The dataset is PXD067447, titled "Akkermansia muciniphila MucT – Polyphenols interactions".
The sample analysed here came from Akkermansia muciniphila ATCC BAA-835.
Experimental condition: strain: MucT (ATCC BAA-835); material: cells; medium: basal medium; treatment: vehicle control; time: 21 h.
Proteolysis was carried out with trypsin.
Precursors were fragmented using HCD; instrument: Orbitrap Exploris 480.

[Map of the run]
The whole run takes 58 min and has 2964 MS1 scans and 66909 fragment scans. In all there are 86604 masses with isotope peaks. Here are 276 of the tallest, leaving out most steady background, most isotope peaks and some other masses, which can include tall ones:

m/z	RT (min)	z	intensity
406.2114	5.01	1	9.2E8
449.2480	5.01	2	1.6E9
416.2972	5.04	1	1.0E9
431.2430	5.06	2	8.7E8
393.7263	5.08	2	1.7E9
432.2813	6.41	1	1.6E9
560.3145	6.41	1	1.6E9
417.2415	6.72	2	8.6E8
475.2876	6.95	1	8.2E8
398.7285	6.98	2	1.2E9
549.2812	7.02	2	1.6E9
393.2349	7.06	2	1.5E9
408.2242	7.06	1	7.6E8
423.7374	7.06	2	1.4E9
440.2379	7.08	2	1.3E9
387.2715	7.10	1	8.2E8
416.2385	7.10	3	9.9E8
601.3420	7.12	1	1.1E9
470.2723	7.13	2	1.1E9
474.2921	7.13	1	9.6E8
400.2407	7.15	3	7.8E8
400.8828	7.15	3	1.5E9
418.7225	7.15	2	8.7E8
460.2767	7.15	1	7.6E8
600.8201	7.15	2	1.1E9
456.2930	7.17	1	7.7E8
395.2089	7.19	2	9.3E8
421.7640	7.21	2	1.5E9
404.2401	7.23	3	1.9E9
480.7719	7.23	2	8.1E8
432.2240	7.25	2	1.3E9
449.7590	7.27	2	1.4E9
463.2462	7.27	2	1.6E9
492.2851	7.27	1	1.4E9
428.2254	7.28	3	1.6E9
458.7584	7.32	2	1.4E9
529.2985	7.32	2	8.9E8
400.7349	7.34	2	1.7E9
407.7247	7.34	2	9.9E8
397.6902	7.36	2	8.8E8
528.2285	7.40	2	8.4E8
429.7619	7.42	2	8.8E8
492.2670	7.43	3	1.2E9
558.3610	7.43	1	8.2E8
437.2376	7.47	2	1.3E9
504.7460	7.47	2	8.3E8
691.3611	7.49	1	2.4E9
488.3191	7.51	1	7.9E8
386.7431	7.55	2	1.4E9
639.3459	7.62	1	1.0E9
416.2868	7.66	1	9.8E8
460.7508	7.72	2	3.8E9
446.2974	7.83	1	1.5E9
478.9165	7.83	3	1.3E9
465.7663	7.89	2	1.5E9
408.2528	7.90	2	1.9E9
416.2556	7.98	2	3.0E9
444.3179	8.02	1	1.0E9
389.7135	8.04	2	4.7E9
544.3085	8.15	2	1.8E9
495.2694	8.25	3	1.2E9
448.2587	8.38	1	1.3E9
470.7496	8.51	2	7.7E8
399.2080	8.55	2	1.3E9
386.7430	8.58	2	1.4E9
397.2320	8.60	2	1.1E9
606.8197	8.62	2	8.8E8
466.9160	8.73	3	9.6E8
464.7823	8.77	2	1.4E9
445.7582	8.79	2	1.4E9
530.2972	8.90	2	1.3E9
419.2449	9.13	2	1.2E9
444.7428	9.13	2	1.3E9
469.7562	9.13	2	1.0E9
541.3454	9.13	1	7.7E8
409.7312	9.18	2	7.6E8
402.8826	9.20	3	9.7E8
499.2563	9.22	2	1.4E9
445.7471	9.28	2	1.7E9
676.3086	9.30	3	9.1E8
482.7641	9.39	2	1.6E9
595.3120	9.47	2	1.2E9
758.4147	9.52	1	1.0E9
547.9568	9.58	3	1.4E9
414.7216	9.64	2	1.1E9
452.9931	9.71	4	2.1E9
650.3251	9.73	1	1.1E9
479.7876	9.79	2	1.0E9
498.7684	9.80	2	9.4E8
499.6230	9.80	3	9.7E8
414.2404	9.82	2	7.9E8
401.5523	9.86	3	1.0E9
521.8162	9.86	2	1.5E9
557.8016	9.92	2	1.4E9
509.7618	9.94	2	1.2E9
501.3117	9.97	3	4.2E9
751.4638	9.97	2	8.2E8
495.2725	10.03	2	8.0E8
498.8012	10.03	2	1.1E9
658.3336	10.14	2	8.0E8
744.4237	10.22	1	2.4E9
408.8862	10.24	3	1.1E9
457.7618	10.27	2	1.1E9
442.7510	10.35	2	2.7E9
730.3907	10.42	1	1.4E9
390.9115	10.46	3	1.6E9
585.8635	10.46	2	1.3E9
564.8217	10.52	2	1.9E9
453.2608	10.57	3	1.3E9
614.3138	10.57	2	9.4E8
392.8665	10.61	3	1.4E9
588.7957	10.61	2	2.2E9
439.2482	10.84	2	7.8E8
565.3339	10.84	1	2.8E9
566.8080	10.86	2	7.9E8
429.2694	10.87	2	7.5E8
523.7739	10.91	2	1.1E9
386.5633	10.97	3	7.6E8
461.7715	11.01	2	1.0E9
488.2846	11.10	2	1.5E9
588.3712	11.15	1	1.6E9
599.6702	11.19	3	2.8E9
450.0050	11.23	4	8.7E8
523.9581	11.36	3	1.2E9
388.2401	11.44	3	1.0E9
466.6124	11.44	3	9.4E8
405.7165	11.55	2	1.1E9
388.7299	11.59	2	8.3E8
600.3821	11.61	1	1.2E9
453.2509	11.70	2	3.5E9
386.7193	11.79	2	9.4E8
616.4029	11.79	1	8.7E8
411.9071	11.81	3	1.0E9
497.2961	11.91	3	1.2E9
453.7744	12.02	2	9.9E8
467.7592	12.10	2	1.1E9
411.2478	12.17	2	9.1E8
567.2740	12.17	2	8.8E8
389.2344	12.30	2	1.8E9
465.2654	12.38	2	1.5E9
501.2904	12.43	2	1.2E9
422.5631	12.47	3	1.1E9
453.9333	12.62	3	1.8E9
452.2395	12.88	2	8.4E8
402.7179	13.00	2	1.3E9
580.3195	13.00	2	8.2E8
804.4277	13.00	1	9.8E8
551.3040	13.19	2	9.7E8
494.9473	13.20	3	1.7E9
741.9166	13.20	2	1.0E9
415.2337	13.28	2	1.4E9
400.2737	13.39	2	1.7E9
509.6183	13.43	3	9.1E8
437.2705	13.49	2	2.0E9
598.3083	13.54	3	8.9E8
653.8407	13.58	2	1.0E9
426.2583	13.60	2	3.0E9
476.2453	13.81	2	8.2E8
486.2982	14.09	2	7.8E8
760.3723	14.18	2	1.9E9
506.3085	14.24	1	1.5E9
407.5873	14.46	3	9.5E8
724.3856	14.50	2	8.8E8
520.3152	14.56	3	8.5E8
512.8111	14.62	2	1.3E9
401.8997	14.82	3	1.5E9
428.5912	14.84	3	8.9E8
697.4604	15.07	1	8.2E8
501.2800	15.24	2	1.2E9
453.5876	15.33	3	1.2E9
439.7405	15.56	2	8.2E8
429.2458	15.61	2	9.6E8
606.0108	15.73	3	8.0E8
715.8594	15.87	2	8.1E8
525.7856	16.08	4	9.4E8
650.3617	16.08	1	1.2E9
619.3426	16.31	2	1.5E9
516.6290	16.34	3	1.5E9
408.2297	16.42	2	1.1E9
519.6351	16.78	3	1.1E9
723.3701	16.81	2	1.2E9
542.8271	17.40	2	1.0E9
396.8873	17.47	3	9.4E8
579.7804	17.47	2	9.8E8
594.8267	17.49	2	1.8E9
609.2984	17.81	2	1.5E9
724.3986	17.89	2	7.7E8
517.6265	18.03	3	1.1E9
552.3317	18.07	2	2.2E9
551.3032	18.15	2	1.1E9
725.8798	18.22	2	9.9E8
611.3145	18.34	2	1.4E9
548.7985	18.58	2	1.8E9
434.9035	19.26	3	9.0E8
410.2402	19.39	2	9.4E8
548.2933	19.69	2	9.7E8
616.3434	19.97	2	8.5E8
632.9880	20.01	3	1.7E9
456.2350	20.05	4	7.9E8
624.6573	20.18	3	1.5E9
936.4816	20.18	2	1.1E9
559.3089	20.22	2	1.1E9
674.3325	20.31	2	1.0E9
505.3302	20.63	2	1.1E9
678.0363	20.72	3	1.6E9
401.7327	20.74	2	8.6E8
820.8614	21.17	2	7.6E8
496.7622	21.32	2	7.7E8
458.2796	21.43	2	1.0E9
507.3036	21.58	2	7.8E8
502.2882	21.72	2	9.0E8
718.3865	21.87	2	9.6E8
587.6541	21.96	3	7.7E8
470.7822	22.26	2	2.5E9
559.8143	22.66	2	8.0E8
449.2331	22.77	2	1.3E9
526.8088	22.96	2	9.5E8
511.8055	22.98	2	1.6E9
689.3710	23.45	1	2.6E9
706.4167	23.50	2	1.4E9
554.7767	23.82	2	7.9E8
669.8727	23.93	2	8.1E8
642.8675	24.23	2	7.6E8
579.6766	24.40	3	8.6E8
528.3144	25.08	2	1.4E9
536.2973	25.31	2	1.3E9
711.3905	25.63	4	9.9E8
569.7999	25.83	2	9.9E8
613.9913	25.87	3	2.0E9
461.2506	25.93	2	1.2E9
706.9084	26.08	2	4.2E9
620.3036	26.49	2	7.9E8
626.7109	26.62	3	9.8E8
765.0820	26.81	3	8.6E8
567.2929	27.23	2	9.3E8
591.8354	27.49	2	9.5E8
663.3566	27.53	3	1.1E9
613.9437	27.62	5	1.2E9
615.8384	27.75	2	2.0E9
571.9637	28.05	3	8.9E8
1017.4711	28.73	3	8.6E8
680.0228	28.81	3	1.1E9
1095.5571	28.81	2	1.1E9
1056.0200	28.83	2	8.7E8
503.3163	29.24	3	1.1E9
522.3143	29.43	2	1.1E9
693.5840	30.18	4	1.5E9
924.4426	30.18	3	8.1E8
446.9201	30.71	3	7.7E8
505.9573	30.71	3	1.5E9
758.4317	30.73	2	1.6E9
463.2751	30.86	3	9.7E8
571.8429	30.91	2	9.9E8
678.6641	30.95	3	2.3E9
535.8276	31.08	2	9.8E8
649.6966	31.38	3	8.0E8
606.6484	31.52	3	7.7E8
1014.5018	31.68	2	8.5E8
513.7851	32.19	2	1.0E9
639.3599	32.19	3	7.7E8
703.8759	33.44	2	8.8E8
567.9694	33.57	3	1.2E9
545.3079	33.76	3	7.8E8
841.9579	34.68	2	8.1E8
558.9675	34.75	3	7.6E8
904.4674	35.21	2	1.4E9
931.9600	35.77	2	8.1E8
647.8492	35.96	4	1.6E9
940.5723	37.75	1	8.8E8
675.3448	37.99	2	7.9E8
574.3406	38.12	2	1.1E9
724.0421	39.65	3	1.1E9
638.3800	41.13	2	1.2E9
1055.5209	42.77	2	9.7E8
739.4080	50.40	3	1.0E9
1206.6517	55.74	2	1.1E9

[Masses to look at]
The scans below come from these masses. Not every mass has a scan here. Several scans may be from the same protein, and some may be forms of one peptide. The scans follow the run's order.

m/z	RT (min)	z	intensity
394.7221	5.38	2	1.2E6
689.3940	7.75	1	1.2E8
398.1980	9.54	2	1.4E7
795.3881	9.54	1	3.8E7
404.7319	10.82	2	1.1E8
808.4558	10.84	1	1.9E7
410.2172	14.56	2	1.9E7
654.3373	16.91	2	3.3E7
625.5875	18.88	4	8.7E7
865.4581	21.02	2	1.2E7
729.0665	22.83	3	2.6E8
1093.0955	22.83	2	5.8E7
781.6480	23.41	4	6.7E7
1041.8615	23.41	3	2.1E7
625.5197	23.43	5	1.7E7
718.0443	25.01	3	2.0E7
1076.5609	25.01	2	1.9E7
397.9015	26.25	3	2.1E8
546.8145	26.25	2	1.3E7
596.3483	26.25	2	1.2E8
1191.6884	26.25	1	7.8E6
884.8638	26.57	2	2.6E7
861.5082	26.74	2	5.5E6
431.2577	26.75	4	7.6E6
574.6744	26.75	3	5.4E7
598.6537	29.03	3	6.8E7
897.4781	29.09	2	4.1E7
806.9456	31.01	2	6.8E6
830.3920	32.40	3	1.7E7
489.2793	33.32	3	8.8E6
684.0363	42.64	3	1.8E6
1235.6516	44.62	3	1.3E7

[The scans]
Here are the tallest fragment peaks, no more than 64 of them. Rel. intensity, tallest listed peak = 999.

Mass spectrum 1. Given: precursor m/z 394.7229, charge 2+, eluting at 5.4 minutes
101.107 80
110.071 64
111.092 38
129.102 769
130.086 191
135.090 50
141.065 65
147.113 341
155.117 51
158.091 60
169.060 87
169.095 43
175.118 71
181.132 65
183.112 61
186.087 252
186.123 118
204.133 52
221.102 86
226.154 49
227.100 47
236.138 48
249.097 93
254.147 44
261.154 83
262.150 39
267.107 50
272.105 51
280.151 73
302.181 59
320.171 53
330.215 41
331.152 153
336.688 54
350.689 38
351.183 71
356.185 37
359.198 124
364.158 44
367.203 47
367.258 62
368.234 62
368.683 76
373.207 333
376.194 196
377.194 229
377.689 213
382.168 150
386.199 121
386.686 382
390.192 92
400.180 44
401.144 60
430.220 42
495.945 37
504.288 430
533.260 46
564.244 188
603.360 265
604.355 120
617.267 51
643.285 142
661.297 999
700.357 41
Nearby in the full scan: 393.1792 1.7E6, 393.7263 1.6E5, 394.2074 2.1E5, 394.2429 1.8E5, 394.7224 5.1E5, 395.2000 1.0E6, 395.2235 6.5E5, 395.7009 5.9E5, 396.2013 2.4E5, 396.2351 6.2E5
Assignment: ANVKNSR
How sure: firm
Interpreted peaks: 101.107 [Imm-K] | 158.091 [a(2)+] | 169.060 [b(2)-NH3+] | 175.118 [y(1)+] | 186.087 [b(2)+] | 262.150 [y(2)+] | 302.181 [y(5)++] | 350.689 [y(6)-NH3++] | 359.198 [y(6)++] | 376.194 [y(3)+] | 504.288 [y(4)+] | 603.360 [y(5)+]

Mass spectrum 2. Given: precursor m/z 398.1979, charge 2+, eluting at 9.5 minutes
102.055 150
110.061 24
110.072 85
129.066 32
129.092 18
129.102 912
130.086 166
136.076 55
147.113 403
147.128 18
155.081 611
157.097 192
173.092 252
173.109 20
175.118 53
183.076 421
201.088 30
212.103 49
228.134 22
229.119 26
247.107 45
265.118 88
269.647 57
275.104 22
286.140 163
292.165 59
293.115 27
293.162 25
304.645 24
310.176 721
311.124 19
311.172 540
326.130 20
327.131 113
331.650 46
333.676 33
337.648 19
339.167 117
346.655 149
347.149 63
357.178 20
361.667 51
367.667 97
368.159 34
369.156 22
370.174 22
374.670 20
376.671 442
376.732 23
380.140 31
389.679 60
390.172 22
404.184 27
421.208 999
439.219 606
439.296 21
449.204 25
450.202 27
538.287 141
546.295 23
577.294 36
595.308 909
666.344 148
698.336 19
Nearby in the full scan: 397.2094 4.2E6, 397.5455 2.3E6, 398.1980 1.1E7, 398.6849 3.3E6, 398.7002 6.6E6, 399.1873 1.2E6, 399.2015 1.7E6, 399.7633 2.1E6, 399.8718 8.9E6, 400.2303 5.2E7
Assignment: EAGVEYK
How sure: firm
Interpreted peaks: 102.055 [a(1)+] | 129.066 [internal-AG] | 129.102 [y(1)-H2O+] | 130.086 [y(1)-NH3+] | 136.076 [Imm-Y] | 147.113 [y(1)+] | 157.097 [internal-GV] | 173.092 [a(2)+] | 183.076 [b(2)-H2O+] | 201.088 [b(2)+] | 228.134 [internal-AGV] | 229.119 [internal-VE] | 265.118 [internal-EY-CO] | 269.647 [y(4)++] | 275.104 [internal-EY-H2O] | 286.140 [internal-GVE] | 292.165 [y(2)-H2O+] | 293.115 [internal-EY] | 310.176 [y(2)+] | 333.676 [y(6)++] | 339.167 [b(4)-H2O+] | 357.178 [b(4)+] | 421.208 [y(3)-H2O+] | 439.219 [y(3)+] | 449.204 [internal-GVEY] | 538.287 [y(4)+] | 577.294 [y(5)-H2O+] | 595.308 [y(5)+] | 666.344 [y(6)+]

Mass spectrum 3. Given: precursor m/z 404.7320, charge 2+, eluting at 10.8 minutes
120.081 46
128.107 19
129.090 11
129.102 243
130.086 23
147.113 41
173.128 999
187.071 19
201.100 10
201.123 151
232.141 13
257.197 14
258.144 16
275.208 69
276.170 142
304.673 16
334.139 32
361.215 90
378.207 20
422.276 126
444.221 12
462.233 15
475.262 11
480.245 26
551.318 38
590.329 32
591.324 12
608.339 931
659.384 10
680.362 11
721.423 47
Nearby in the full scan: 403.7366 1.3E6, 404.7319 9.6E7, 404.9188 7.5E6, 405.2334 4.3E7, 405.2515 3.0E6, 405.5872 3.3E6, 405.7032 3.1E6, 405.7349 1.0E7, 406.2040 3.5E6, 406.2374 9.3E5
Assignment: SLGEFKK
How sure: firm
Interpreted peaks: 120.081 [Imm-F] | 129.102 [y(1)-H2O+] | 130.086 [y(1)-NH3+] | 147.113 [y(1)+] | 173.128 [a(2)+] | 187.071 [internal-GE] | 201.123 [b(2)+] | 257.197 [y(2)-H2O+] | 258.144 [b(3)+] | 275.208 [y(2)+] | 276.170 [internal-FK] | 304.673 [y(5)++] | 334.139 [internal-GEF] | 361.215 [y(6)++] | 422.276 [y(3)+] | 462.233 [internal-GEFK] | 551.318 [y(4)+] | 590.329 [y(5)-H2O+] | 608.339 [y(5)+] | 721.423 [y(6)+]

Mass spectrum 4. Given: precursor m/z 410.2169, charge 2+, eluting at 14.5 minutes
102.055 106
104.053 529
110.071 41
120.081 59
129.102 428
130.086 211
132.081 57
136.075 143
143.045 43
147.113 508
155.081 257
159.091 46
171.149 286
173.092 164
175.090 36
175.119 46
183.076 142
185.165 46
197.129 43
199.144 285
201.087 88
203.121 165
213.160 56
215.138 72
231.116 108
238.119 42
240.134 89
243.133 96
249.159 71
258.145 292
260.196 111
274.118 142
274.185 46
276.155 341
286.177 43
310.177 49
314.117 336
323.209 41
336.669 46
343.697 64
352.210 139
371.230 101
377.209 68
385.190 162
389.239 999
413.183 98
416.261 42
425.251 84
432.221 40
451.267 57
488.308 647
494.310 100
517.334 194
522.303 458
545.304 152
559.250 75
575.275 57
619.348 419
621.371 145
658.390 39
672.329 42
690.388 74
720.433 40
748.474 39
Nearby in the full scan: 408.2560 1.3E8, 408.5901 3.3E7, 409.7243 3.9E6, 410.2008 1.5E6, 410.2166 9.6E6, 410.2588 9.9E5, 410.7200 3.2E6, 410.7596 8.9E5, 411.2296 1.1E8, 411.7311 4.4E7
Assignment: EAMVLEK
How sure: firm
Interpreted peaks: 102.055 [a(1)+] | 104.053 [Imm-M] | 129.102 [y(1)-H2O+] | 130.086 [y(1)-NH3+] | 147.113 [y(1)+] | 173.092 [a(2)+] | 183.076 [b(2)-H2O+] | 185.165 [internal-VL-CO] | 201.087 [b(2)+] | 203.121 [internal-MV-CO] | 213.160 [internal-VL] | 215.138 [internal-LE-CO] | 231.116 [internal-MV] | 243.133 [internal-LE] | 258.145 [y(2)-H2O+] | 276.155 [y(2)+] | 310.177 [y(5)++] | 314.117 [b(3)-H2O+] | 371.230 [y(3)-H2O+] | 389.239 [y(3)+] | 413.183 [b(4)-H2O+] | 488.308 [y(4)+] | 619.348 [y(5)+] | 690.388 [y(6)+]

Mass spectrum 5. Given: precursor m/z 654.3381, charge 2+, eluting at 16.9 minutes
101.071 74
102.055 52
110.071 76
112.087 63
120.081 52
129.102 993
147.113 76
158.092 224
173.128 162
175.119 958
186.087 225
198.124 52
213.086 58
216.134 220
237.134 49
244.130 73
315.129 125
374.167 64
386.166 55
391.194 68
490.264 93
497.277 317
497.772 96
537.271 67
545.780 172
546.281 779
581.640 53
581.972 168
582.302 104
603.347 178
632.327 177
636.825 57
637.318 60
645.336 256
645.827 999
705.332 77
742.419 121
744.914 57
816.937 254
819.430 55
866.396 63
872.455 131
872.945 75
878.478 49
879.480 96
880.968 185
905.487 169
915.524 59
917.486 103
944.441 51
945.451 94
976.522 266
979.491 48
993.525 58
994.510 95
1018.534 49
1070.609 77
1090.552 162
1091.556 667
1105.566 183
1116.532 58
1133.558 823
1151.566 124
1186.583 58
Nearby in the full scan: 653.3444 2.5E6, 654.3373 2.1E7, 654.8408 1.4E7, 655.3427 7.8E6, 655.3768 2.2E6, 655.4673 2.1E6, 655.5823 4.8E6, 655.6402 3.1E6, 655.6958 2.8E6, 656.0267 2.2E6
Assignment: NAEAYRIVTDR
How sure: firm
Interpreted peaks: 102.055 [Imm-E] | 112.087 [Imm-R-NH3] | 158.092 [a(2)+] | 175.119 [y(1)+] | 186.087 [b(2)+] | 315.129 [b(3)+] | 374.167 [y(3)-NH3+] | 386.166 [b(4)+] | 391.194 [y(3)+] | 490.264 [y(4)+] | 497.277 [y(8)++] | 603.347 [y(5)+] | 645.336 [prec-H2O++] | 645.827 [prec-NH3++] | 705.332 [b(6)+] | 742.419 [y(6)-NH3+] | 905.487 [y(7)-NH3+] | 917.486 [b(8)+] | 976.522 [y(8)-NH3+] | 1018.534 [b(9)+] | 1105.566 [y(9)-NH3+] | 1116.532 [b(10)-NH3+] | 1133.558 [b(10)+]

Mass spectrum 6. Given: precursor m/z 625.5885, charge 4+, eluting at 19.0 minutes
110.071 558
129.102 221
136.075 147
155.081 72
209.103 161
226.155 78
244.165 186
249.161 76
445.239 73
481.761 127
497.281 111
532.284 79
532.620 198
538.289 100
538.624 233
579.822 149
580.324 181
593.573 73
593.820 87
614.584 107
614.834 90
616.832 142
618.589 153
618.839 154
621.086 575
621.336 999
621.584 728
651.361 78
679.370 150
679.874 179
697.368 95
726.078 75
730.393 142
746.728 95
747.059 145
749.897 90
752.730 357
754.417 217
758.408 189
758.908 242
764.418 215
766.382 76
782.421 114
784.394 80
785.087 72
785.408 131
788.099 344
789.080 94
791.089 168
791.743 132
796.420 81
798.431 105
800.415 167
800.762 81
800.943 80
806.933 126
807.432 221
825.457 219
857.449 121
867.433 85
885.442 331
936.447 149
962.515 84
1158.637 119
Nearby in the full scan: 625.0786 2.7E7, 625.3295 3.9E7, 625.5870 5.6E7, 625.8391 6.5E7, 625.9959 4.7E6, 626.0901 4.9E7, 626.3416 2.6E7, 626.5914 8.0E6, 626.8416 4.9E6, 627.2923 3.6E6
Assignment: not identified

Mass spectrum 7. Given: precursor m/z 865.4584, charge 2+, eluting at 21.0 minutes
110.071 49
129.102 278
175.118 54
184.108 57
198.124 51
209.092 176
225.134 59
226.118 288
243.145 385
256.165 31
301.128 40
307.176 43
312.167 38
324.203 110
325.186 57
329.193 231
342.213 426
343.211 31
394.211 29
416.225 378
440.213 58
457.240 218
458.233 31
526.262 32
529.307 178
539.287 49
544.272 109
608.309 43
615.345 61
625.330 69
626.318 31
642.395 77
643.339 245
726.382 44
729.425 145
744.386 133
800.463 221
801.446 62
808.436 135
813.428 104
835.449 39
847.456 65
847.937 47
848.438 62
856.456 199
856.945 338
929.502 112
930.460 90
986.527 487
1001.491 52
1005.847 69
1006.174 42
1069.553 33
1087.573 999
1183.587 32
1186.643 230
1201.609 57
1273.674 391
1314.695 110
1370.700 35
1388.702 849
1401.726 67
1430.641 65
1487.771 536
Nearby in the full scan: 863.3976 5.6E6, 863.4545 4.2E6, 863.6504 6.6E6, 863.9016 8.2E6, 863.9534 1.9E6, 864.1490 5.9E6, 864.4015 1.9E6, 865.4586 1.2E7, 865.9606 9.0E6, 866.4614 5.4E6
Assignment: NKVDSVTGEASIISPGR
How sure: firm
Interpreted peaks: 175.118 [y(1)+] | 225.134 [b(2)-H2O+] | 226.118 [b(2)-NH3+] | 243.145 [b(2)+] | 312.167 [y(3)-NH3+] | 324.203 [b(3)-H2O+] | 325.186 [b(3)-NH3+] | 329.193 [y(3)+] | 342.213 [b(3)+] | 416.225 [y(4)+] | 440.213 [b(4)-NH3+] | 457.240 [b(4)+] | 526.262 [b(5)-H2O+] | 529.307 [y(5)+] | 544.272 [b(5)+] | 615.345 [a(6)+] | 625.330 [b(6)-H2O+] | 626.318 [b(6)-NH3+] | 642.395 [y(6)+] | 643.339 [b(6)+] | 726.382 [b(7)-H2O+] | 729.425 [y(7)+] | 744.386 [b(7)+] | 800.463 [y(8)+] | 808.436 [y(16)++] | 856.456 [prec-H2O++] | 856.945 [prec-NH3++] | 929.502 [y(9)+] | 930.460 [b(9)+] | 986.527 [y(10)+] | 1001.491 [b(10)+] | 1087.573 [y(11)+] | 1183.587 [b(12)-H2O+] | 1186.643 [y(12)+] | 1201.609 [b(12)+] | 1273.674 [y(13)+] | 1314.695 [b(13)+] | 1370.700 [y(14)-H2O+] | 1388.702 [y(14)+] | 1401.726 [b(14)+] | 1487.771 [y(15)+]

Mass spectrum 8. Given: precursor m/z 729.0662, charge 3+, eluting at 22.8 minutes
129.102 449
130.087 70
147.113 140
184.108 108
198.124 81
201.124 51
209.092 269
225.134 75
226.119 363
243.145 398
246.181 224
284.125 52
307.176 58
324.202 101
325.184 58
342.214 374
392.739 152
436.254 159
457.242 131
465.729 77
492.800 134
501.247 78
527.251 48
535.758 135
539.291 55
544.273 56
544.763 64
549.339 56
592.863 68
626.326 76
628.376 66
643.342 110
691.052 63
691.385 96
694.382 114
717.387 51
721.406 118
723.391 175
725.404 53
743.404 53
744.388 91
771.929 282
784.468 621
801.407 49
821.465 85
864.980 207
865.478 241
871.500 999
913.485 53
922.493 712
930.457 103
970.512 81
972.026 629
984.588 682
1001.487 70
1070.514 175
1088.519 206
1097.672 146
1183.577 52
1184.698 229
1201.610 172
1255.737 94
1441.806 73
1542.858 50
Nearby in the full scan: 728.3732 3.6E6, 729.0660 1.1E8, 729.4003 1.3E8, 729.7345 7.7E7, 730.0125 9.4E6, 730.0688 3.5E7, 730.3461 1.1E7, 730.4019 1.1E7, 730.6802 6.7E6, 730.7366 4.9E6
Against scan 7, this peptide measures about 455.27 Da heavier. Shared peaks include scan 7's b(3)+, b(4)+, b(5)+, b(6)+, b(7)+, b(9)+, b(10)+ and b(12)+. Moved by the same mass: scan 7's y(3)+ to 784.468 (y(7)+ here), y(4)+ to 871.500 (y(8)+ here), y(5)+ to 984.588 (y(9)+ here), y(6)+ to 1097.672 (y(10)+ here), y(7)+ to 1184.698 (y(11)+ here).
Assignment: NKVDSVTGEASIISPGRVEVK
How sure: firm
Interpreted peaks: 129.102 [y(1)-H2O+] | 130.087 [y(1)-NH3+] | 147.113 [y(1)+] | 201.124 [internal-VT] | 225.134 [b(2)-H2O+] | 226.119 [b(2)-NH3+] | 243.145 [b(2)+] | 246.181 [y(2)+] | 324.202 [b(3)-H2O+] | 325.184 [b(3)-NH3+] | 342.214 [b(3)+] | 392.739 [y(7)++] | 436.254 [y(8)++] | 457.242 [b(4)+] | 465.729 [b(9)++] | 492.800 [y(9)++] | 501.247 [b(10)++] | 527.251 [b(5)-NH3+] | 535.758 [b(11)-H2O++] | 539.291 [internal-PGRVE] | 544.273 [b(5)+] | 544.763 [b(11)++] | 549.339 [y(10)++] | 592.863 [y(11)++] | 628.376 [y(12)++] | 643.342 [b(6)+] | 691.052 [y(20)+++] | 691.385 [y(20)+++ isotope] | 721.406 [y(14)++] | 723.391 [prec-NH3+++] | 744.388 [b(7)+] | 771.929 [y(15)++] | 784.468 [y(7)+] | 801.407 [b(8)+] | 821.465 [y(16)++] | 864.980 [y(17)++] | 865.478 [y(17)++ isotope] | 871.500 [y(8)+] | 913.485 [y(18)-H2O++] | 922.493 [y(18)++] | 930.457 [b(9)+] | 970.512 [b(19)++] | 972.026 [y(19)++] | 984.588 [y(9)+] | 1001.487 [b(10)+] | 1070.514 [b(11)-H2O+] | 1088.519 [b(11)+] | 1097.672 [y(10)+] | 1184.698 [y(11)+] | 1201.610 [b(12)+] | 1255.737 [y(12)+] | 1441.806 [y(14)+] | 1542.858 [y(15)+]

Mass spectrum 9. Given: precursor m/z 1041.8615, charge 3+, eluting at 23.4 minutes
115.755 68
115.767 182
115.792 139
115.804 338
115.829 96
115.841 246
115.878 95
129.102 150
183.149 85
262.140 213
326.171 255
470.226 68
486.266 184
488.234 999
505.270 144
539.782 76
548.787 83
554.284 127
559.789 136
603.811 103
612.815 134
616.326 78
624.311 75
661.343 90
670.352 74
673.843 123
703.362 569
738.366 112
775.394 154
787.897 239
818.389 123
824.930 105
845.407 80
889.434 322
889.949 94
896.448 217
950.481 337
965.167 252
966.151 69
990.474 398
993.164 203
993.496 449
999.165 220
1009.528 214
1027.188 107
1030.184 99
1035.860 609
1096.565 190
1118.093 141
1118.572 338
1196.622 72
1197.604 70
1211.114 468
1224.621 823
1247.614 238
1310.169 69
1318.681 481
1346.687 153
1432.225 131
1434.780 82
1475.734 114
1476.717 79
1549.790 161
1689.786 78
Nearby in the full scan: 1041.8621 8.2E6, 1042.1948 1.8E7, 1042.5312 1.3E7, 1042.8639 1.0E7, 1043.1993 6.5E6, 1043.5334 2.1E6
Assignment: TEVRPSPELSQPIDVEVEKTADSKPEDK
How sure: firm
Interpreted peaks: 129.102 [y(1)-H2O+] | 262.140 [y(2)+] | 326.171 [internal-PID] | 470.226 [y(4)-H2O+] | 486.266 [b(4)+] | 488.234 [y(4)+] | 505.270 [b(9)++] | 539.782 [b(10)-H2O++] | 548.787 [b(10)++] | 554.284 [internal-PIDVE] | 559.789 [y(10)++] | 603.811 [b(11)-H2O++] | 612.815 [b(11)++] | 616.326 [y(5)+] | 624.311 [y(11)++] | 661.343 [b(12)++] | 670.352 [b(6)+] | 673.843 [y(12)++] | 703.362 [y(6)+] | 738.366 [y(13)++] | 775.394 [b(14)++] | 787.897 [y(14)++] | 818.389 [y(7)+] | 824.930 [b(15)++] | 845.407 [y(15)++] | 889.434 [y(8)+] | 896.448 [b(8)+] | 950.481 [y(17)++] | 965.167 [y(26)+++] | 990.474 [y(9)+] | 1009.528 [b(9)+] | 1035.860 [prec-H2O+++] | 1096.565 [b(10)+] | 1118.572 [y(10)+] | 1196.622 [a(11)+] | 1211.114 [b(22)++] | 1224.621 [b(11)+] | 1247.614 [y(11)+] | 1310.169 [b(24)-NH3++] | 1318.681 [b(24)++] | 1346.687 [y(12)+] | 1475.734 [y(13)+] | 1549.790 [b(14)+]

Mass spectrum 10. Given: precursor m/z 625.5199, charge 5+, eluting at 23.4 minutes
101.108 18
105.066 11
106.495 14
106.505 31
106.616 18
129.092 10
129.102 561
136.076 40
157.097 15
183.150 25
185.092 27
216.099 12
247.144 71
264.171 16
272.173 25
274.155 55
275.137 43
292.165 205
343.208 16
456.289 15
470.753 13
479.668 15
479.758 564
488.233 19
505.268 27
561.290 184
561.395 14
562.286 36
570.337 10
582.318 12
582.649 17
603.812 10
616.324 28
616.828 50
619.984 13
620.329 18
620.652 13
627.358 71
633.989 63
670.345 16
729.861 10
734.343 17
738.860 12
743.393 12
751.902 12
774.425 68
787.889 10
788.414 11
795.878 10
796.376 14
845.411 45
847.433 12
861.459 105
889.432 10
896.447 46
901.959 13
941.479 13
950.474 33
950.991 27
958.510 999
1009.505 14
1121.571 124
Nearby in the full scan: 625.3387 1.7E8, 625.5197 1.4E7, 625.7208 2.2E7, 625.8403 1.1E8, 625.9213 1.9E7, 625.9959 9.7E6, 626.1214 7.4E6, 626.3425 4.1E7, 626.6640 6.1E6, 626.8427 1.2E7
Same neutral mass as scan 9, at another charge and at about the same time. Recurring here: that scan's b(8)+, b(9)++, y(4)+, y(5)+, y(8)+, y(14)++, y(15)++ and y(17)++.
Assignment: TEVRPSPELSQPIDVEVEKTADSKPEDK
How sure: good
Interpreted peaks: 101.108 [Imm-K] | 129.102 [y(1)-H2O+] | 292.165 [b(5)++] | 488.233 [y(4)+] | 505.268 [b(9)++] | 603.812 [b(11)-H2O++] | 616.324 [y(5)+] | 633.989 [y(17)+++] | 670.345 [b(6)+] | 729.861 [y(13)-NH3++] | 743.393 [y(20)+++] | 787.889 [y(14)++] | 845.411 [y(15)++] | 889.432 [y(8)+] | 896.447 [b(8)+] | 901.959 [y(16)++] | 941.479 [y(17)-H2O++] | 950.474 [y(17)++]
Likely also present: KYPSFGNLAPR/2 at m/z 625.34, with 272.173 [y(2)+] | 343.208 [y(3)+] | 456.289 [y(4)+] | 570.337 [y(5)+] | 627.358 [y(6)+] | 774.425 [y(7)+] | 861.459 [y(8)+] | 958.510 [y(9)+] | 1121.571 [y(10)+]

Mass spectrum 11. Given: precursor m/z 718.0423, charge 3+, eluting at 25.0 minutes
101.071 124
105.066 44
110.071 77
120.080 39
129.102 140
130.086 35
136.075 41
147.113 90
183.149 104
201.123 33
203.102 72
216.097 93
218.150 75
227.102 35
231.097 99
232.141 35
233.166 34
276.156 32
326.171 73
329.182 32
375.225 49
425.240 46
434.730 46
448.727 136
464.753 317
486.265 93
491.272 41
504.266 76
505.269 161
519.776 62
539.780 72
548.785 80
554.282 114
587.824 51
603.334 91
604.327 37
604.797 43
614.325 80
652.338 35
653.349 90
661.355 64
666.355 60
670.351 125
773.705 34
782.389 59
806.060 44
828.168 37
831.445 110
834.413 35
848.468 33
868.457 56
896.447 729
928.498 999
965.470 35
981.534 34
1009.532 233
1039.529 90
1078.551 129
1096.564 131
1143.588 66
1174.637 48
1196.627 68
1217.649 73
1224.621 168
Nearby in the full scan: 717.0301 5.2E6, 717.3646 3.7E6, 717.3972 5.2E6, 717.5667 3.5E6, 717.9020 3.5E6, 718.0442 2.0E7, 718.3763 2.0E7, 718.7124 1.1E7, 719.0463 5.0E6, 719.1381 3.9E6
Relative to scan 9, this peptide measures about 971.46 Da lighter. Recurring here: scan 9's b(4)+, b(6)+, b(8)+, b(9)+, b(9)++, b(10)+, b(10)++ and b(11)+. Shifted by that mass, divided by the ion's charge: scan 9's y(10)+ to 147.113 (y(1)+ here), y(11)+ to 276.156 (y(2)+ here), y(12)+ to 375.225 (y(3)+ here), y(13)+ to 504.266 (y(4)+ here), y(17)++ to 464.753 (y(8)++ here).
Assignment: TEVRPSPELSQPIDVEVEK
How sure: firm
Interpreted peaks: 101.071 [Imm-Q] | 129.102 [y(1)-H2O+] | 130.086 [y(1)-NH3+] | 147.113 [y(1)+] | 201.123 [internal-LS] | 203.102 [a(2)+] | 216.097 [internal-SQ] | 227.102 [internal-PE] | 231.097 [b(2)+] | 276.156 [y(2)+] | 326.171 [internal-PID] | 329.182 [internal-LSQ] | 375.225 [y(3)+] | 425.240 [internal-PIDV] | 448.727 [b(8)++] | 464.753 [y(8)++] | 486.265 [b(4)+] | 504.266 [y(4)+] | 505.269 [b(9)++] | 519.776 [y(9)-H2O++] | 539.780 [b(10)-H2O++] | 548.785 [b(10)++] | 554.282 [internal-PIDVE] | 603.334 [y(5)+] | 652.338 [b(6)-H2O+] | 653.349 [internal-PIDVEV] | 670.351 [b(6)+] | 831.445 [y(7)+] | 868.457 [a(8)+] | 896.447 [b(8)+] | 928.498 [y(8)+] | 981.534 [a(9)+] | 1009.532 [b(9)+] | 1039.529 [y(9)-NH3+] | 1078.551 [b(10)-H2O+] | 1096.564 [b(10)+] | 1143.588 [y(10)+] | 1196.627 [a(11)+] | 1224.621 [b(11)+]

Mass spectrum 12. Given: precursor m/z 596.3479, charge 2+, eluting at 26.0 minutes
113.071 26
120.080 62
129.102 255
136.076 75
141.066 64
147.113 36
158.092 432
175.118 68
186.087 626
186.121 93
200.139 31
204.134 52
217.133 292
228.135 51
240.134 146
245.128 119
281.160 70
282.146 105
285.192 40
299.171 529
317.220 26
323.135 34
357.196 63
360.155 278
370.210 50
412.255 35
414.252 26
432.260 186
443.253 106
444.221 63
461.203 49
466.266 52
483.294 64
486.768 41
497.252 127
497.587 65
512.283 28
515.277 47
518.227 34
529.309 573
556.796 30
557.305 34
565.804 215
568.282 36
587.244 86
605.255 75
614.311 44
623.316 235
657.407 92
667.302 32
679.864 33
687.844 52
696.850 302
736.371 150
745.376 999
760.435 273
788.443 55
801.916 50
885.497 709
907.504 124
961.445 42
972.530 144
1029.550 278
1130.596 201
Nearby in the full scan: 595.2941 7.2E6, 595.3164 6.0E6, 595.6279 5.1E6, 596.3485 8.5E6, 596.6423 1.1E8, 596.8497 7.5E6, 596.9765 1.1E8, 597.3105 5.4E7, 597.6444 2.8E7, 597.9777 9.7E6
Assignment: VGKFPFQAIGK
How sure: firm
Interpreted peaks: 120.080 [Imm-F] | 129.102 [a(2)+] | 147.113 [y(1)+] | 204.134 [y(2)+] | 285.192 [b(3)+] | 317.220 [y(3)+] | 414.252 [b(4)-H2O+] | 432.260 [b(4)+] | 512.283 [b(5)-NH3+] | 529.309 [b(5)+] | 760.435 [y(7)+] | 907.504 [y(8)+]
Likely also present: NAIPFDTGSPMKPSGIR/3 at m/z 596.64, with 175.118 [y(1)+] | 186.087 [b(2)+] | 299.171 [b(3)+] | 657.407 [y(6)+] | 788.443 [y(7)+] | 885.497 [y(8)+] | 972.530 [y(9)+] | 1029.550 [y(10)+] | 1130.596 [y(11)+]

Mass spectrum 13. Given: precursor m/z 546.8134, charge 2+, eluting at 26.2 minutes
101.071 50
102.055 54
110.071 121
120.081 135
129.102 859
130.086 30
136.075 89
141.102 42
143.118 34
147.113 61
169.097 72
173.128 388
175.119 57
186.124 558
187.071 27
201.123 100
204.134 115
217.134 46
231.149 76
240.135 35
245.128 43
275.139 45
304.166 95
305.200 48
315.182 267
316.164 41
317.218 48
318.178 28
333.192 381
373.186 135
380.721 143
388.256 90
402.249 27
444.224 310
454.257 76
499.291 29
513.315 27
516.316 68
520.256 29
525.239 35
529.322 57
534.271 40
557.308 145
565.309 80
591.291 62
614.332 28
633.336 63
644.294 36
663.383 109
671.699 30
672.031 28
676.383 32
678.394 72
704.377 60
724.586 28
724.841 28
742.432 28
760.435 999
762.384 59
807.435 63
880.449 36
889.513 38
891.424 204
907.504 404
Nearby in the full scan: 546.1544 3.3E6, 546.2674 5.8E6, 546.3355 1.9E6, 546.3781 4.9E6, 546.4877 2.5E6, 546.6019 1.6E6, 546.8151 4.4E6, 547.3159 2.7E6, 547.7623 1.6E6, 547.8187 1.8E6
Against scan 12, this peptide measures about 99.07 Da lighter. The two peak together, so the shorter may have broken off the longer in the ion source. Shared peaks include scan 12's y(1)+, y(2)+, y(3)+, y(7)+ and y(8)+. Shifted by that mass: scan 12's b(3)+ to 186.124 (b(2)+ here), b(4)+ to 333.192 (b(3)+ here).
Assignment: GKFPFQAIGK
How sure: firm
Interpreted peaks: 101.071 [Imm-Q] | 120.081 [Imm-F] | 129.102 [y(1)-H2O+] | 130.086 [y(1)-NH3+] | 147.113 [y(1)+] | 169.097 [b(2)-NH3+] | 186.124 [b(2)+] | 204.134 [y(2)+] | 217.134 [internal-FP-CO] | 245.128 [internal-FP] | 305.200 [a(3)+] | 315.182 [b(3)-H2O+] | 316.164 [b(3)-NH3+] | 317.218 [y(3)+] | 333.192 [b(3)+] | 373.186 [internal-PFQ] | 380.721 [y(7)++] | 388.256 [y(4)+] | 444.224 [internal-PFQA] | 454.257 [y(8)++] | 499.291 [y(5)-NH3+] | 516.316 [y(5)+] | 520.256 [internal-FPFQ] | 557.308 [internal-PFQAI] | 614.332 [internal-PFQAIG] | 663.383 [y(6)+] | 760.435 [y(7)+] | 907.504 [y(8)+]

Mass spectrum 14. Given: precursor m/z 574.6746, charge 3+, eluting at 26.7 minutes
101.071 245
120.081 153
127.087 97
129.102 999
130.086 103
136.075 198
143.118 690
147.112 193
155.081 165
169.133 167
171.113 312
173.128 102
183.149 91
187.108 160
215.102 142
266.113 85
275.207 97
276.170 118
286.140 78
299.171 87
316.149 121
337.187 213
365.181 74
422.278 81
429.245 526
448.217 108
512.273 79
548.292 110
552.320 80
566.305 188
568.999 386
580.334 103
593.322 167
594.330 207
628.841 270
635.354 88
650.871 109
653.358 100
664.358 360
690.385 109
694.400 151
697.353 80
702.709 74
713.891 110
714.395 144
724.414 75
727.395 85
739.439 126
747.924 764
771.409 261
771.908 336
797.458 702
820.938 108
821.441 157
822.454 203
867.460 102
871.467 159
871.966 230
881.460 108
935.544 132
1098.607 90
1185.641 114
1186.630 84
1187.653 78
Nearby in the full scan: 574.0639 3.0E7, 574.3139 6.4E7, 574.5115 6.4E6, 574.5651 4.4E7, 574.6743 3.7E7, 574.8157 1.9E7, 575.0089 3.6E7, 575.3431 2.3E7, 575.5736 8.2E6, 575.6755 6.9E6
Assignment: KVSDRLAGGVGFLFKK
How sure: good
Interpreted peaks: 120.081 [Imm-F] | 129.102 [y(1)-H2O+] | 130.086 [y(1)-NH3+] | 147.112 [y(1)+] | 275.207 [y(2)+] | 422.278 [y(3)+] | 568.999 [prec-NH3+++] | 594.330 [b(12)++] | 650.871 [b(13)++] | 747.924 [y(14)++] | 797.458 [y(15)++] | 867.460 [b(9)-NH3+] | 1187.653 [b(12)+]
Likely also present: AVQGPVTVDVAASYLQKHPNAK/4 at m/z 574.06, with 171.113 [b(2)+] | 299.171 [b(3)+] | 429.245 [y(4)+] | 566.305 [y(5)+] | 653.358 [b(7)+] | 694.400 [y(6)+] | 822.454 [y(7)+] | 935.544 [y(8)+] | 1098.607 [y(9)+] | 1185.641 [y(10)+]

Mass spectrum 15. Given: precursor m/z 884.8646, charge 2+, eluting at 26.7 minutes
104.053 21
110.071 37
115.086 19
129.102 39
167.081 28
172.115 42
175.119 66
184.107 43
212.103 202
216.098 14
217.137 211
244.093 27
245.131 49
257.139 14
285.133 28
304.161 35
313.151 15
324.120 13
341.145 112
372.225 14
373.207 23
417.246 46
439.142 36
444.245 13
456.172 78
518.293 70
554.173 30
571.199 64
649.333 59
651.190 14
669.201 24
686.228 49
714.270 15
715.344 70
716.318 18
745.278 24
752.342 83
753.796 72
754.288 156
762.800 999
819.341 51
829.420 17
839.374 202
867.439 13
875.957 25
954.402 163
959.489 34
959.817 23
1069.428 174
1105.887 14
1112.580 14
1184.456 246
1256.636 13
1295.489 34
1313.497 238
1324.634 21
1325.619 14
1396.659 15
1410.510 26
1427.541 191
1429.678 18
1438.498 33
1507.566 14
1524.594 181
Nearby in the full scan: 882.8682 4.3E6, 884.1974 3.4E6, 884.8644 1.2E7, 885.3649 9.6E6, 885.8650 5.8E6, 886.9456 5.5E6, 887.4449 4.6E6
Assignment: MLPNEDDDSCMTLER
How sure: firm
Interpreted peaks: 104.053 [Imm-M] | 175.119 [y(1)+] | 184.107 [internal-PN-CO] | 212.103 [internal-PN] | 216.098 [internal-NE-CO] | 217.137 [a(2)+] | 244.093 [internal-NE] | 245.131 [b(2)+] | 304.161 [y(2)+] | 341.145 [internal-PNE] | 417.246 [y(3)+] | 456.172 [internal-PNED] | 518.293 [y(4)+] | 571.199 [internal-PNEDD] | 649.333 [y(5)+] | 686.228 [internal-PNEDDD] | 714.270 [y(12)++] | 752.342 [y(6)+] | 753.796 [y(13)-H2O++] | 754.288 [y(13)-NH3++] | 762.800 [y(13)++] | 819.341 [y(14)++] | 839.374 [y(7)+] | 954.402 [y(8)+] | 1069.428 [y(9)+] | 1184.456 [y(10)+] | 1295.489 [y(11)-H2O+] | 1313.497 [y(11)+] | 1410.510 [y(12)-NH3+] | 1427.541 [y(12)+] | 1507.566 [y(13)-NH3+] | 1524.594 [y(13)+]

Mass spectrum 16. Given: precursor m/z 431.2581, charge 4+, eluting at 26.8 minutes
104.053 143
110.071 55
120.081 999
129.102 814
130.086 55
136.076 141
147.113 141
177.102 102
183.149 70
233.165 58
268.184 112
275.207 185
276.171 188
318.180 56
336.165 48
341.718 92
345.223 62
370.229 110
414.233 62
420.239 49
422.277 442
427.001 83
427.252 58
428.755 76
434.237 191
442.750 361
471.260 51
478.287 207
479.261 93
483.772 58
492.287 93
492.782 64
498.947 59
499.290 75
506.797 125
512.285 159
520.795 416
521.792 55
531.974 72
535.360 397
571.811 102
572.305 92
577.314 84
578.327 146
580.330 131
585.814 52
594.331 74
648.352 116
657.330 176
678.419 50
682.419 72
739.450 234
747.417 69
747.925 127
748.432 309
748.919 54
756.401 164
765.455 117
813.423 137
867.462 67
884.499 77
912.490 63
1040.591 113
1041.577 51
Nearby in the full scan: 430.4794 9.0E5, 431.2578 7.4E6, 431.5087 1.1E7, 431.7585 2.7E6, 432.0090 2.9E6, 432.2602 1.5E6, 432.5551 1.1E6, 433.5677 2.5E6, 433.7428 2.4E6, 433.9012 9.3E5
Same neutral mass as scan 14, at another charge and at about the same time. The peaks in common include that scan's b(12)++, y(1)+, y(2)+, y(3)+ and y(14)++.
Assignment: KVSDRLAGGVGFLFKK
How sure: firm
Interpreted peaks: 120.081 [Imm-F] | 129.102 [y(1)-H2O+] | 130.086 [y(1)-NH3+] | 147.113 [y(1)+] | 268.184 [y(4)++] | 275.207 [y(2)+] | 276.171 [internal-FK] | 318.180 [internal-GFL] | 341.718 [y(5)++] | 370.229 [y(6)++] | 422.277 [y(3)+] | 427.001 [prec-NH3++++] | 427.252 [prec-NH3++++ isotope] | 434.237 [b(9)-NH3++] | 442.750 [b(9)++] | 483.772 [b(10)-NH3++] | 492.287 [b(10)++] | 498.947 [y(14)+++] | 512.285 [b(11)-NH3++] | 520.795 [b(11)++] | 531.974 [y(15)+++] | 535.360 [y(4)+] | 585.814 [b(12)-NH3++] | 594.331 [b(12)++] | 739.450 [y(6)+] | 747.925 [y(14)++] | 867.462 [b(9)-NH3+] | 884.499 [b(9)+] | 1040.591 [b(11)+]

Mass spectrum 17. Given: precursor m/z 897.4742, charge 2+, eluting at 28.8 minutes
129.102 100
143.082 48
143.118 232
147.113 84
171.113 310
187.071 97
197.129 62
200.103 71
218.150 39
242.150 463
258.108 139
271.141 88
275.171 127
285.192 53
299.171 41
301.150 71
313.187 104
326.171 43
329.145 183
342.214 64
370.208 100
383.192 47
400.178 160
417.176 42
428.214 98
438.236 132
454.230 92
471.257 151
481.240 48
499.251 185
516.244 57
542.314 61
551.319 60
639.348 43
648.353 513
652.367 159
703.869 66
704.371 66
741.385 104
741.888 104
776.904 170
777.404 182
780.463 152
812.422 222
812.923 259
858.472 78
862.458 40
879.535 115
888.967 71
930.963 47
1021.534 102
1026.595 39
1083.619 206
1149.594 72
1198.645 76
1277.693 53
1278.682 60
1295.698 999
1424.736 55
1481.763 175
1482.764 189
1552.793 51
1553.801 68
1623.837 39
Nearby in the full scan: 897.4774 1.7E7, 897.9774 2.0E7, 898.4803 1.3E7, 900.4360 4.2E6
Assignment: AVAAGEPDGFVKTLYGAK
How sure: firm
Interpreted peaks: 129.102 [y(1)-H2O+] | 143.082 [internal-AA] | 143.118 [a(2)+] | 147.113 [y(1)+] | 171.113 [b(2)+] | 187.071 [internal-GE] | 200.103 [internal-AAG] | 218.150 [y(2)+] | 242.150 [b(3)+] | 258.108 [internal-AGE] | 275.171 [y(3)+] | 285.192 [a(4)+] | 299.171 [internal-VAAG] | 313.187 [b(4)+] | 329.145 [internal-AAGE] | 342.214 [a(5)+] | 370.208 [b(5)+] | 417.176 [internal-PDGF] | 438.236 [y(4)+] | 471.257 [a(6)+] | 481.240 [b(6)-H2O+] | 499.251 [b(6)+] | 516.244 [internal-PDGFV] | 542.314 [y(10)++] | 551.319 [y(5)+] | 639.348 [y(12)-H2O++] | 648.353 [y(12)++] | 652.367 [y(6)+] | 703.869 [y(13)-H2O++] | 704.371 [y(13)-H2O++ isotope] | 741.385 [y(14)++] | 741.888 [y(14)++ isotope] | 776.904 [y(15)++] | 777.404 [y(15)++ isotope] | 780.463 [y(7)+] | 812.422 [y(16)++] | 812.923 [y(16)++ isotope] | 879.535 [y(8)+] | 888.967 [prec-NH3++] | 1026.595 [y(9)+] | 1083.619 [y(10)+] | 1198.645 [y(11)+] | 1277.693 [y(12)-H2O+] | 1278.682 [y(12)-NH3+] | 1295.698 [y(12)+] | 1424.736 [y(13)+] | 1481.763 [y(14)+] | 1482.764 [y(14)+ isotope] | 1552.793 [y(15)+] | 1553.801 [y(15)+ isotope] | 1623.837 [y(16)+]

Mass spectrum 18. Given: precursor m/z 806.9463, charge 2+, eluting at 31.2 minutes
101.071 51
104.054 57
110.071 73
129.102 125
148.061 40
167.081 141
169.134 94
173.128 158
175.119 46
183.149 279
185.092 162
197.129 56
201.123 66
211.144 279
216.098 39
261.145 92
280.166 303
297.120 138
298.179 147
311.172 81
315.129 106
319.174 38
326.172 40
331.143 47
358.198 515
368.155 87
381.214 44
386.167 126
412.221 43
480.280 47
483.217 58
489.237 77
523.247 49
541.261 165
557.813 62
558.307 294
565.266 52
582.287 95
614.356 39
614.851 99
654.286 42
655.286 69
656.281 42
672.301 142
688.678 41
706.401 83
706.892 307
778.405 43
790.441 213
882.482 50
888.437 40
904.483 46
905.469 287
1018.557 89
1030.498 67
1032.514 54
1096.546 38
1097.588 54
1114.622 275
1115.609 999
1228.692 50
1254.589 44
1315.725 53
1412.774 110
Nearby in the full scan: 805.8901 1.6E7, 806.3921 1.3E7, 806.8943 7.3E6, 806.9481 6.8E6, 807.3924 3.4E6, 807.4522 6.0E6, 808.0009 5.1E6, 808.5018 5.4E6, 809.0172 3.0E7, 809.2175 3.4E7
Assignment: TVPSLPLN[+0.9840]GTTVIGSR
How sure: firm
Interpreted peaks: 167.081 [internal-PS-H2O] | 169.134 [internal-VP-CO] | 173.128 [a(2)+] | 175.119 [y(1)+] | 183.149 [internal-LP-CO] | 185.092 [internal-PS] | 197.129 [internal-VP] | 201.123 [b(2)+] | 211.144 [internal-LP] | 280.166 [b(3)-H2O+] | 298.179 [b(3)+] | 319.174 [y(3)+] | 326.172 [internal-PLN[+0.9840]] | 480.280 [b(5)-H2O+] | 558.307 [y(11)++] | 614.356 [y(6)-H2O+] | 614.851 [y(12)++] | 706.892 [y(14)++] | 790.441 [y(8)+] | 888.437 [y(9)-NH3+] | 905.469 [y(9)+] | 1018.557 [y(10)+] | 1097.588 [y(11)-H2O+] | 1115.609 [y(11)+] | 1228.692 [y(12)+] | 1315.725 [y(13)+] | 1412.774 [y(14)+]

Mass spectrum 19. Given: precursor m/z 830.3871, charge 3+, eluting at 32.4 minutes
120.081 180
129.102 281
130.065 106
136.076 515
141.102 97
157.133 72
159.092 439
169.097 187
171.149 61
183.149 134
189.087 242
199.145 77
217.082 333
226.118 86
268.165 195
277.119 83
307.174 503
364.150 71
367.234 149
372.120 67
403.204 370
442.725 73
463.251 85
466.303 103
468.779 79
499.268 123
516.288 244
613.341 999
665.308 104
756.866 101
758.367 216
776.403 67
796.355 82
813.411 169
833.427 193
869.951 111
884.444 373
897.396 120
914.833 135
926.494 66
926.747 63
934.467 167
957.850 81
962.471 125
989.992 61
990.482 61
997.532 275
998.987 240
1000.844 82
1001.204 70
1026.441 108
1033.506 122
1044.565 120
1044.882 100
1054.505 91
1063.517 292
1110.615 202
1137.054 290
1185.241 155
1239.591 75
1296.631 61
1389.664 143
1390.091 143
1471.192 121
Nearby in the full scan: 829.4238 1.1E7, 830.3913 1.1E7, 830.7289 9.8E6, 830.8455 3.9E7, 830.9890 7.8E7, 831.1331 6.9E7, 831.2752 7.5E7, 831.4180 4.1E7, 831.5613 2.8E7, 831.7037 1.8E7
Assignment: SEFEEELLKTEKETMSDASASK
How sure: good
Interpreted peaks: 120.081 [Imm-F] | 129.102 [y(1)-H2O+] | 189.087 [a(2)+] | 217.082 [b(2)+] | 364.150 [b(3)+] | 463.251 [y(5)+] | 665.308 [y(7)+] | 756.866 [y(14)++] | 758.367 [y(20)+++] | 796.355 [y(8)+] | 813.411 [y(15)++] | 869.951 [y(16)++] | 897.396 [y(9)+] | 934.467 [y(17)++] | 989.992 [y(18)-H2O++] | 990.482 [y(18)-NH3++] | 998.987 [y(18)++] | 1026.441 [y(10)+] | 1054.505 [y(19)-H2O++] | 1063.517 [y(19)++] | 1137.054 [y(20)++]

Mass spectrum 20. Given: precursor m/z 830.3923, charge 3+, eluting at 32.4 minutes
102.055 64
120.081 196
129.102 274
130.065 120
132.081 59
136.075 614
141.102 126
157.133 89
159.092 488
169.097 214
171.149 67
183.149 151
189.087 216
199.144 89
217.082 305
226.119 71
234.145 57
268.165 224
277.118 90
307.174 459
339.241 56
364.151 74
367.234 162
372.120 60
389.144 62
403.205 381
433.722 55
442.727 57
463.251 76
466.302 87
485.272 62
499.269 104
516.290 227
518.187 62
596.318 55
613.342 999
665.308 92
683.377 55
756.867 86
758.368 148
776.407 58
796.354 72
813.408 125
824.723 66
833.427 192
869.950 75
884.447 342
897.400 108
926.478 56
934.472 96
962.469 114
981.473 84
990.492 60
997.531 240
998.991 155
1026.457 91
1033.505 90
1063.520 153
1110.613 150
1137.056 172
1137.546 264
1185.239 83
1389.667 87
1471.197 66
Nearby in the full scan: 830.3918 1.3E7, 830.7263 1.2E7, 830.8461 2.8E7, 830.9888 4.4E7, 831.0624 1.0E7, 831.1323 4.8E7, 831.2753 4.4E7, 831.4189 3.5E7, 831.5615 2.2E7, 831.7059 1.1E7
The same precursor as scan 19 and at about the same time. Recurring here: that scan's y(14)++, y(15)++, y(16)++, y(17)++, y(18)++, y(19)++, y(20)++ and y(20)+++.
Assignment: SEFEEELLKTEKETMSDASASK
How sure: firm
Interpreted peaks: 102.055 [Imm-E] | 120.081 [Imm-F] | 129.102 [y(1)-H2O+] | 189.087 [a(2)+] | 217.082 [b(2)+] | 234.145 [y(2)+] | 364.151 [b(3)+] | 463.251 [y(5)+] | 665.308 [y(7)+] | 756.867 [y(14)++] | 758.368 [y(20)+++] | 796.354 [y(8)+] | 813.408 [y(15)++] | 824.723 [prec-NH3+++] | 869.950 [y(16)++] | 897.400 [y(9)+] | 934.472 [y(17)++] | 998.991 [y(18)++] | 1063.520 [y(19)++] | 1137.056 [y(20)++]

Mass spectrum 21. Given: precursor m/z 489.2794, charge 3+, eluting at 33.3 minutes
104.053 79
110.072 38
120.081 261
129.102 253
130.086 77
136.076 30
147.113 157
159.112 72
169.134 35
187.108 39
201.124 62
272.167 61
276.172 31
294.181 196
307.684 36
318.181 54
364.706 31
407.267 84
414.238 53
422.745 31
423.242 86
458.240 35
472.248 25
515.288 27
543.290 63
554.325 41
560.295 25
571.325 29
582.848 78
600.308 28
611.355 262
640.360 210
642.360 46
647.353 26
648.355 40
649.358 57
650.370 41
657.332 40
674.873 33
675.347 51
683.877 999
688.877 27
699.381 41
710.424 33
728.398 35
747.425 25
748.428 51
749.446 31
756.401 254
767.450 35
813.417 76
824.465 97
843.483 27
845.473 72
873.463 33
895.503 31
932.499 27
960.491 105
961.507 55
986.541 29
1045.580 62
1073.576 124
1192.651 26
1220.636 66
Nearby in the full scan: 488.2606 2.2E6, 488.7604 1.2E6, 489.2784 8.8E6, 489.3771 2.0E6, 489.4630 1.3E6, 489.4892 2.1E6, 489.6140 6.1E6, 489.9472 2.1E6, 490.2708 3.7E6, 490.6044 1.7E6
Assignment: VSDRLAGGVGFLFK
How sure: firm
Interpreted peaks: 120.081 [Imm-F] | 129.102 [y(1)-H2O+] | 130.086 [y(1)-NH3+] | 147.113 [y(1)+] | 159.112 [a(2)+] | 187.108 [b(2)+] | 276.172 [y(2)-H2O+] | 294.181 [y(2)+] | 318.181 [internal-GFL] | 407.267 [y(3)+] | 458.240 [b(4)+] | 472.248 [internal-SDRL] | 571.325 [b(5)+] | 582.848 [y(11)++] | 611.355 [y(5)+] | 640.360 [y(12)++] | 642.360 [b(6)+] | 674.873 [y(13)-H2O++] | 683.877 [y(13)++] | 699.381 [b(7)+] | 710.424 [y(6)+] | 756.401 [b(8)+] | 767.450 [y(7)+] | 824.465 [y(8)+] | 895.503 [y(9)+]

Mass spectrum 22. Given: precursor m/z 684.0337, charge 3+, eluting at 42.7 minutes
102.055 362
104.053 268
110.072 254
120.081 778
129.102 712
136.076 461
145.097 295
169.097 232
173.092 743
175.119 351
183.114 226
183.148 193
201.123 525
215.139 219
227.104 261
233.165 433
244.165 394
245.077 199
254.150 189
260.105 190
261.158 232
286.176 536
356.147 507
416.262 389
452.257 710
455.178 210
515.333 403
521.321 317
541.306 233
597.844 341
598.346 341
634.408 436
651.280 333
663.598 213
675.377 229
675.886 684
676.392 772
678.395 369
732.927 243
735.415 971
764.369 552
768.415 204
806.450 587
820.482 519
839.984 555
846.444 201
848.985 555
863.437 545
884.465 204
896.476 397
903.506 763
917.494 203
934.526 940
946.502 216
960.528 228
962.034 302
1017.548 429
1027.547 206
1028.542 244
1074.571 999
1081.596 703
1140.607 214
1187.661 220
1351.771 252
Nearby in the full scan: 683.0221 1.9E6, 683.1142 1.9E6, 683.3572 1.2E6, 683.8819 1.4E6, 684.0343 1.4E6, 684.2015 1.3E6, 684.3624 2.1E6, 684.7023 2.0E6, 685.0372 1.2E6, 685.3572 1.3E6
Assignment: MQYDLIVIGGGPAGYVGAIR
How sure: firm
Interpreted peaks: 104.053 [Imm-M] | 136.076 [Imm-Y] | 175.119 [y(1)+] | 260.105 [b(2)+] | 416.262 [y(4)+] | 452.257 [y(9)++] | 515.333 [y(5)+] | 651.280 [b(5)+] | 678.395 [y(6)+] | 735.415 [y(7)+] | 764.369 [b(6)+] | 806.450 [y(8)+] | 863.437 [b(7)+] | 903.506 [y(9)+] | 960.528 [y(10)+] | 1017.548 [y(11)+] | 1074.571 [y(12)+] | 1187.661 [y(13)+]

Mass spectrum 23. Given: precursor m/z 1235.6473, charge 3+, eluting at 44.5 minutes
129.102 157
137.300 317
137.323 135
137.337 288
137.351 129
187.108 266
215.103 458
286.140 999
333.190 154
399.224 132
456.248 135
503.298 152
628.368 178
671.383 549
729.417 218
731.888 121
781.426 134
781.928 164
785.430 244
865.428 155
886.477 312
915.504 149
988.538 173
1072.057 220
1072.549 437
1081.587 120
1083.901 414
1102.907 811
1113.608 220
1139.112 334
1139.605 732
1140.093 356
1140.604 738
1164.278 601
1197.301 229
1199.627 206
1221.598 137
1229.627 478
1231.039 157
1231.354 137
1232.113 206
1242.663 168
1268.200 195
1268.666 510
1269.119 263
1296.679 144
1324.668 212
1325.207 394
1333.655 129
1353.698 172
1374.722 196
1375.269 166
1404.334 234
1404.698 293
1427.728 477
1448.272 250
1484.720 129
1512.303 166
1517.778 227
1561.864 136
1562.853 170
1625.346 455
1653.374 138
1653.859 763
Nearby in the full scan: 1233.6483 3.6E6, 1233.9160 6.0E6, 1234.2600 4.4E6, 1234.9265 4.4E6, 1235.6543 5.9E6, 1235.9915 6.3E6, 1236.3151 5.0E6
Assignment: unidentified

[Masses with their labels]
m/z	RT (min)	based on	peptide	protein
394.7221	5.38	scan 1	ANVKNSR	Dihydrolipoyl dehydrogenase (B2UM63)
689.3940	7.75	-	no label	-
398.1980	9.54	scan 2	EAGVEYK	Dihydrolipoyl dehydrogenase (B2UM63)
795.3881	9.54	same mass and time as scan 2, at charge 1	EAGVEYK	Dihydrolipoyl dehydrogenase (B2UM63)
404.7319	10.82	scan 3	SLGEFKK	tatA
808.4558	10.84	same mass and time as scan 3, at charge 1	SLGEFKK	tatA
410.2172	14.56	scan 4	EAMVLEK	Dihydrolipoyl dehydrogenase (B2UM63)
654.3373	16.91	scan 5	NAEAYRIVTDR	Dihydrolipoyl dehydrogenase (B2UM63)
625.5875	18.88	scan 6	no label	-
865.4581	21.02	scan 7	NKVDSVTGEASIISPGR	Dihydrolipoyl dehydrogenase (B2UM63)
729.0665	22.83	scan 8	NKVDSVTGEASIISPGRVEVK	Dihydrolipoyl dehydrogenase (B2UM63)
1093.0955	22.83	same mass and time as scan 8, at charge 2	NKVDSVTGEASIISPGRVEVK	Dihydrolipoyl dehydrogenase (B2UM63)
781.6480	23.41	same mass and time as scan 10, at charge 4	TEVRPSPELSQPIDVEVEKTADSKPEDK	tatA
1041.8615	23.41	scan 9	TEVRPSPELSQPIDVEVEKTADSKPEDK	tatA
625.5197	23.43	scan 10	TEVRPSPELSQPIDVEVEKTADSKPEDK	tatA
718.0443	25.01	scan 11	TEVRPSPELSQPIDVEVEK	tatA
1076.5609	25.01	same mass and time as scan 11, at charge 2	TEVRPSPELSQPIDVEVEK	tatA
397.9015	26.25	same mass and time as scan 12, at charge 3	VGKFPFQAIGK	Dihydrolipoyl dehydrogenase (B2UM63)
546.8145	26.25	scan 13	GKFPFQAIGK	Dihydrolipoyl dehydrogenase (B2UM63)
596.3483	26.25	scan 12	VGKFPFQAIGK	Dihydrolipoyl dehydrogenase (B2UM63)
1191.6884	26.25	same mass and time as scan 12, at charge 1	VGKFPFQAIGK	Dihydrolipoyl dehydrogenase (B2UM63)
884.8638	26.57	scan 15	MLPNEDDDSCMTLER	Dihydrolipoyl dehydrogenase (B2UM63)
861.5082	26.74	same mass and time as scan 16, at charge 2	KVSDRLAGGVGFLFKK	Dihydrolipoyl dehydrogenase (B2UM63)
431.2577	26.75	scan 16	KVSDRLAGGVGFLFKK	Dihydrolipoyl dehydrogenase (B2UM63)
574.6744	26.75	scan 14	KVSDRLAGGVGFLFKK	Dihydrolipoyl dehydrogenase (B2UM63)
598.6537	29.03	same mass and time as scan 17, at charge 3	AVAAGEPDGFVKTLYGAK	Dihydrolipoyl dehydrogenase (B2UM63)
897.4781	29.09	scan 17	AVAAGEPDGFVKTLYGAK	Dihydrolipoyl dehydrogenase (B2UM63)
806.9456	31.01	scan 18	TVPSLPLN[+0.9840]GTTVIGSR	Dihydrolipoyl dehydrogenase (B2UM63)
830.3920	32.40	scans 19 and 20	SEFEEELLKTEKETMSDASASK	tatA
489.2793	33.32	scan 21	VSDRLAGGVGFLFK	Dihydrolipoyl dehydrogenase (B2UM63)
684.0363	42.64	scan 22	MQYDLIVIGGGPAGYVGAIR	Dihydrolipoyl dehydrogenase (B2UM63)
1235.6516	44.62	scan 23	no label	-

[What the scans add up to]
- Scans 1, 2, 4, 5, 7, 8, 12, 13, 14, 15, 16, 17, 18, 21 and 22: 14 peptides of Dihydrolipoyl dehydrogenase (Amuc_1689, B2UM63). These scans cover residues 1-20, 54-64, 88-124, 148-170, 207-221, 249-255 and 365-400 of its 462 residues.
- Scans 3, 9, 10, 11, 19 and 20: 4 peptides of Sec-independent protein translocase protein TatA (tatA, B2UMD4). These scans cover residues 41-47 and 50-99 of its 99 residues.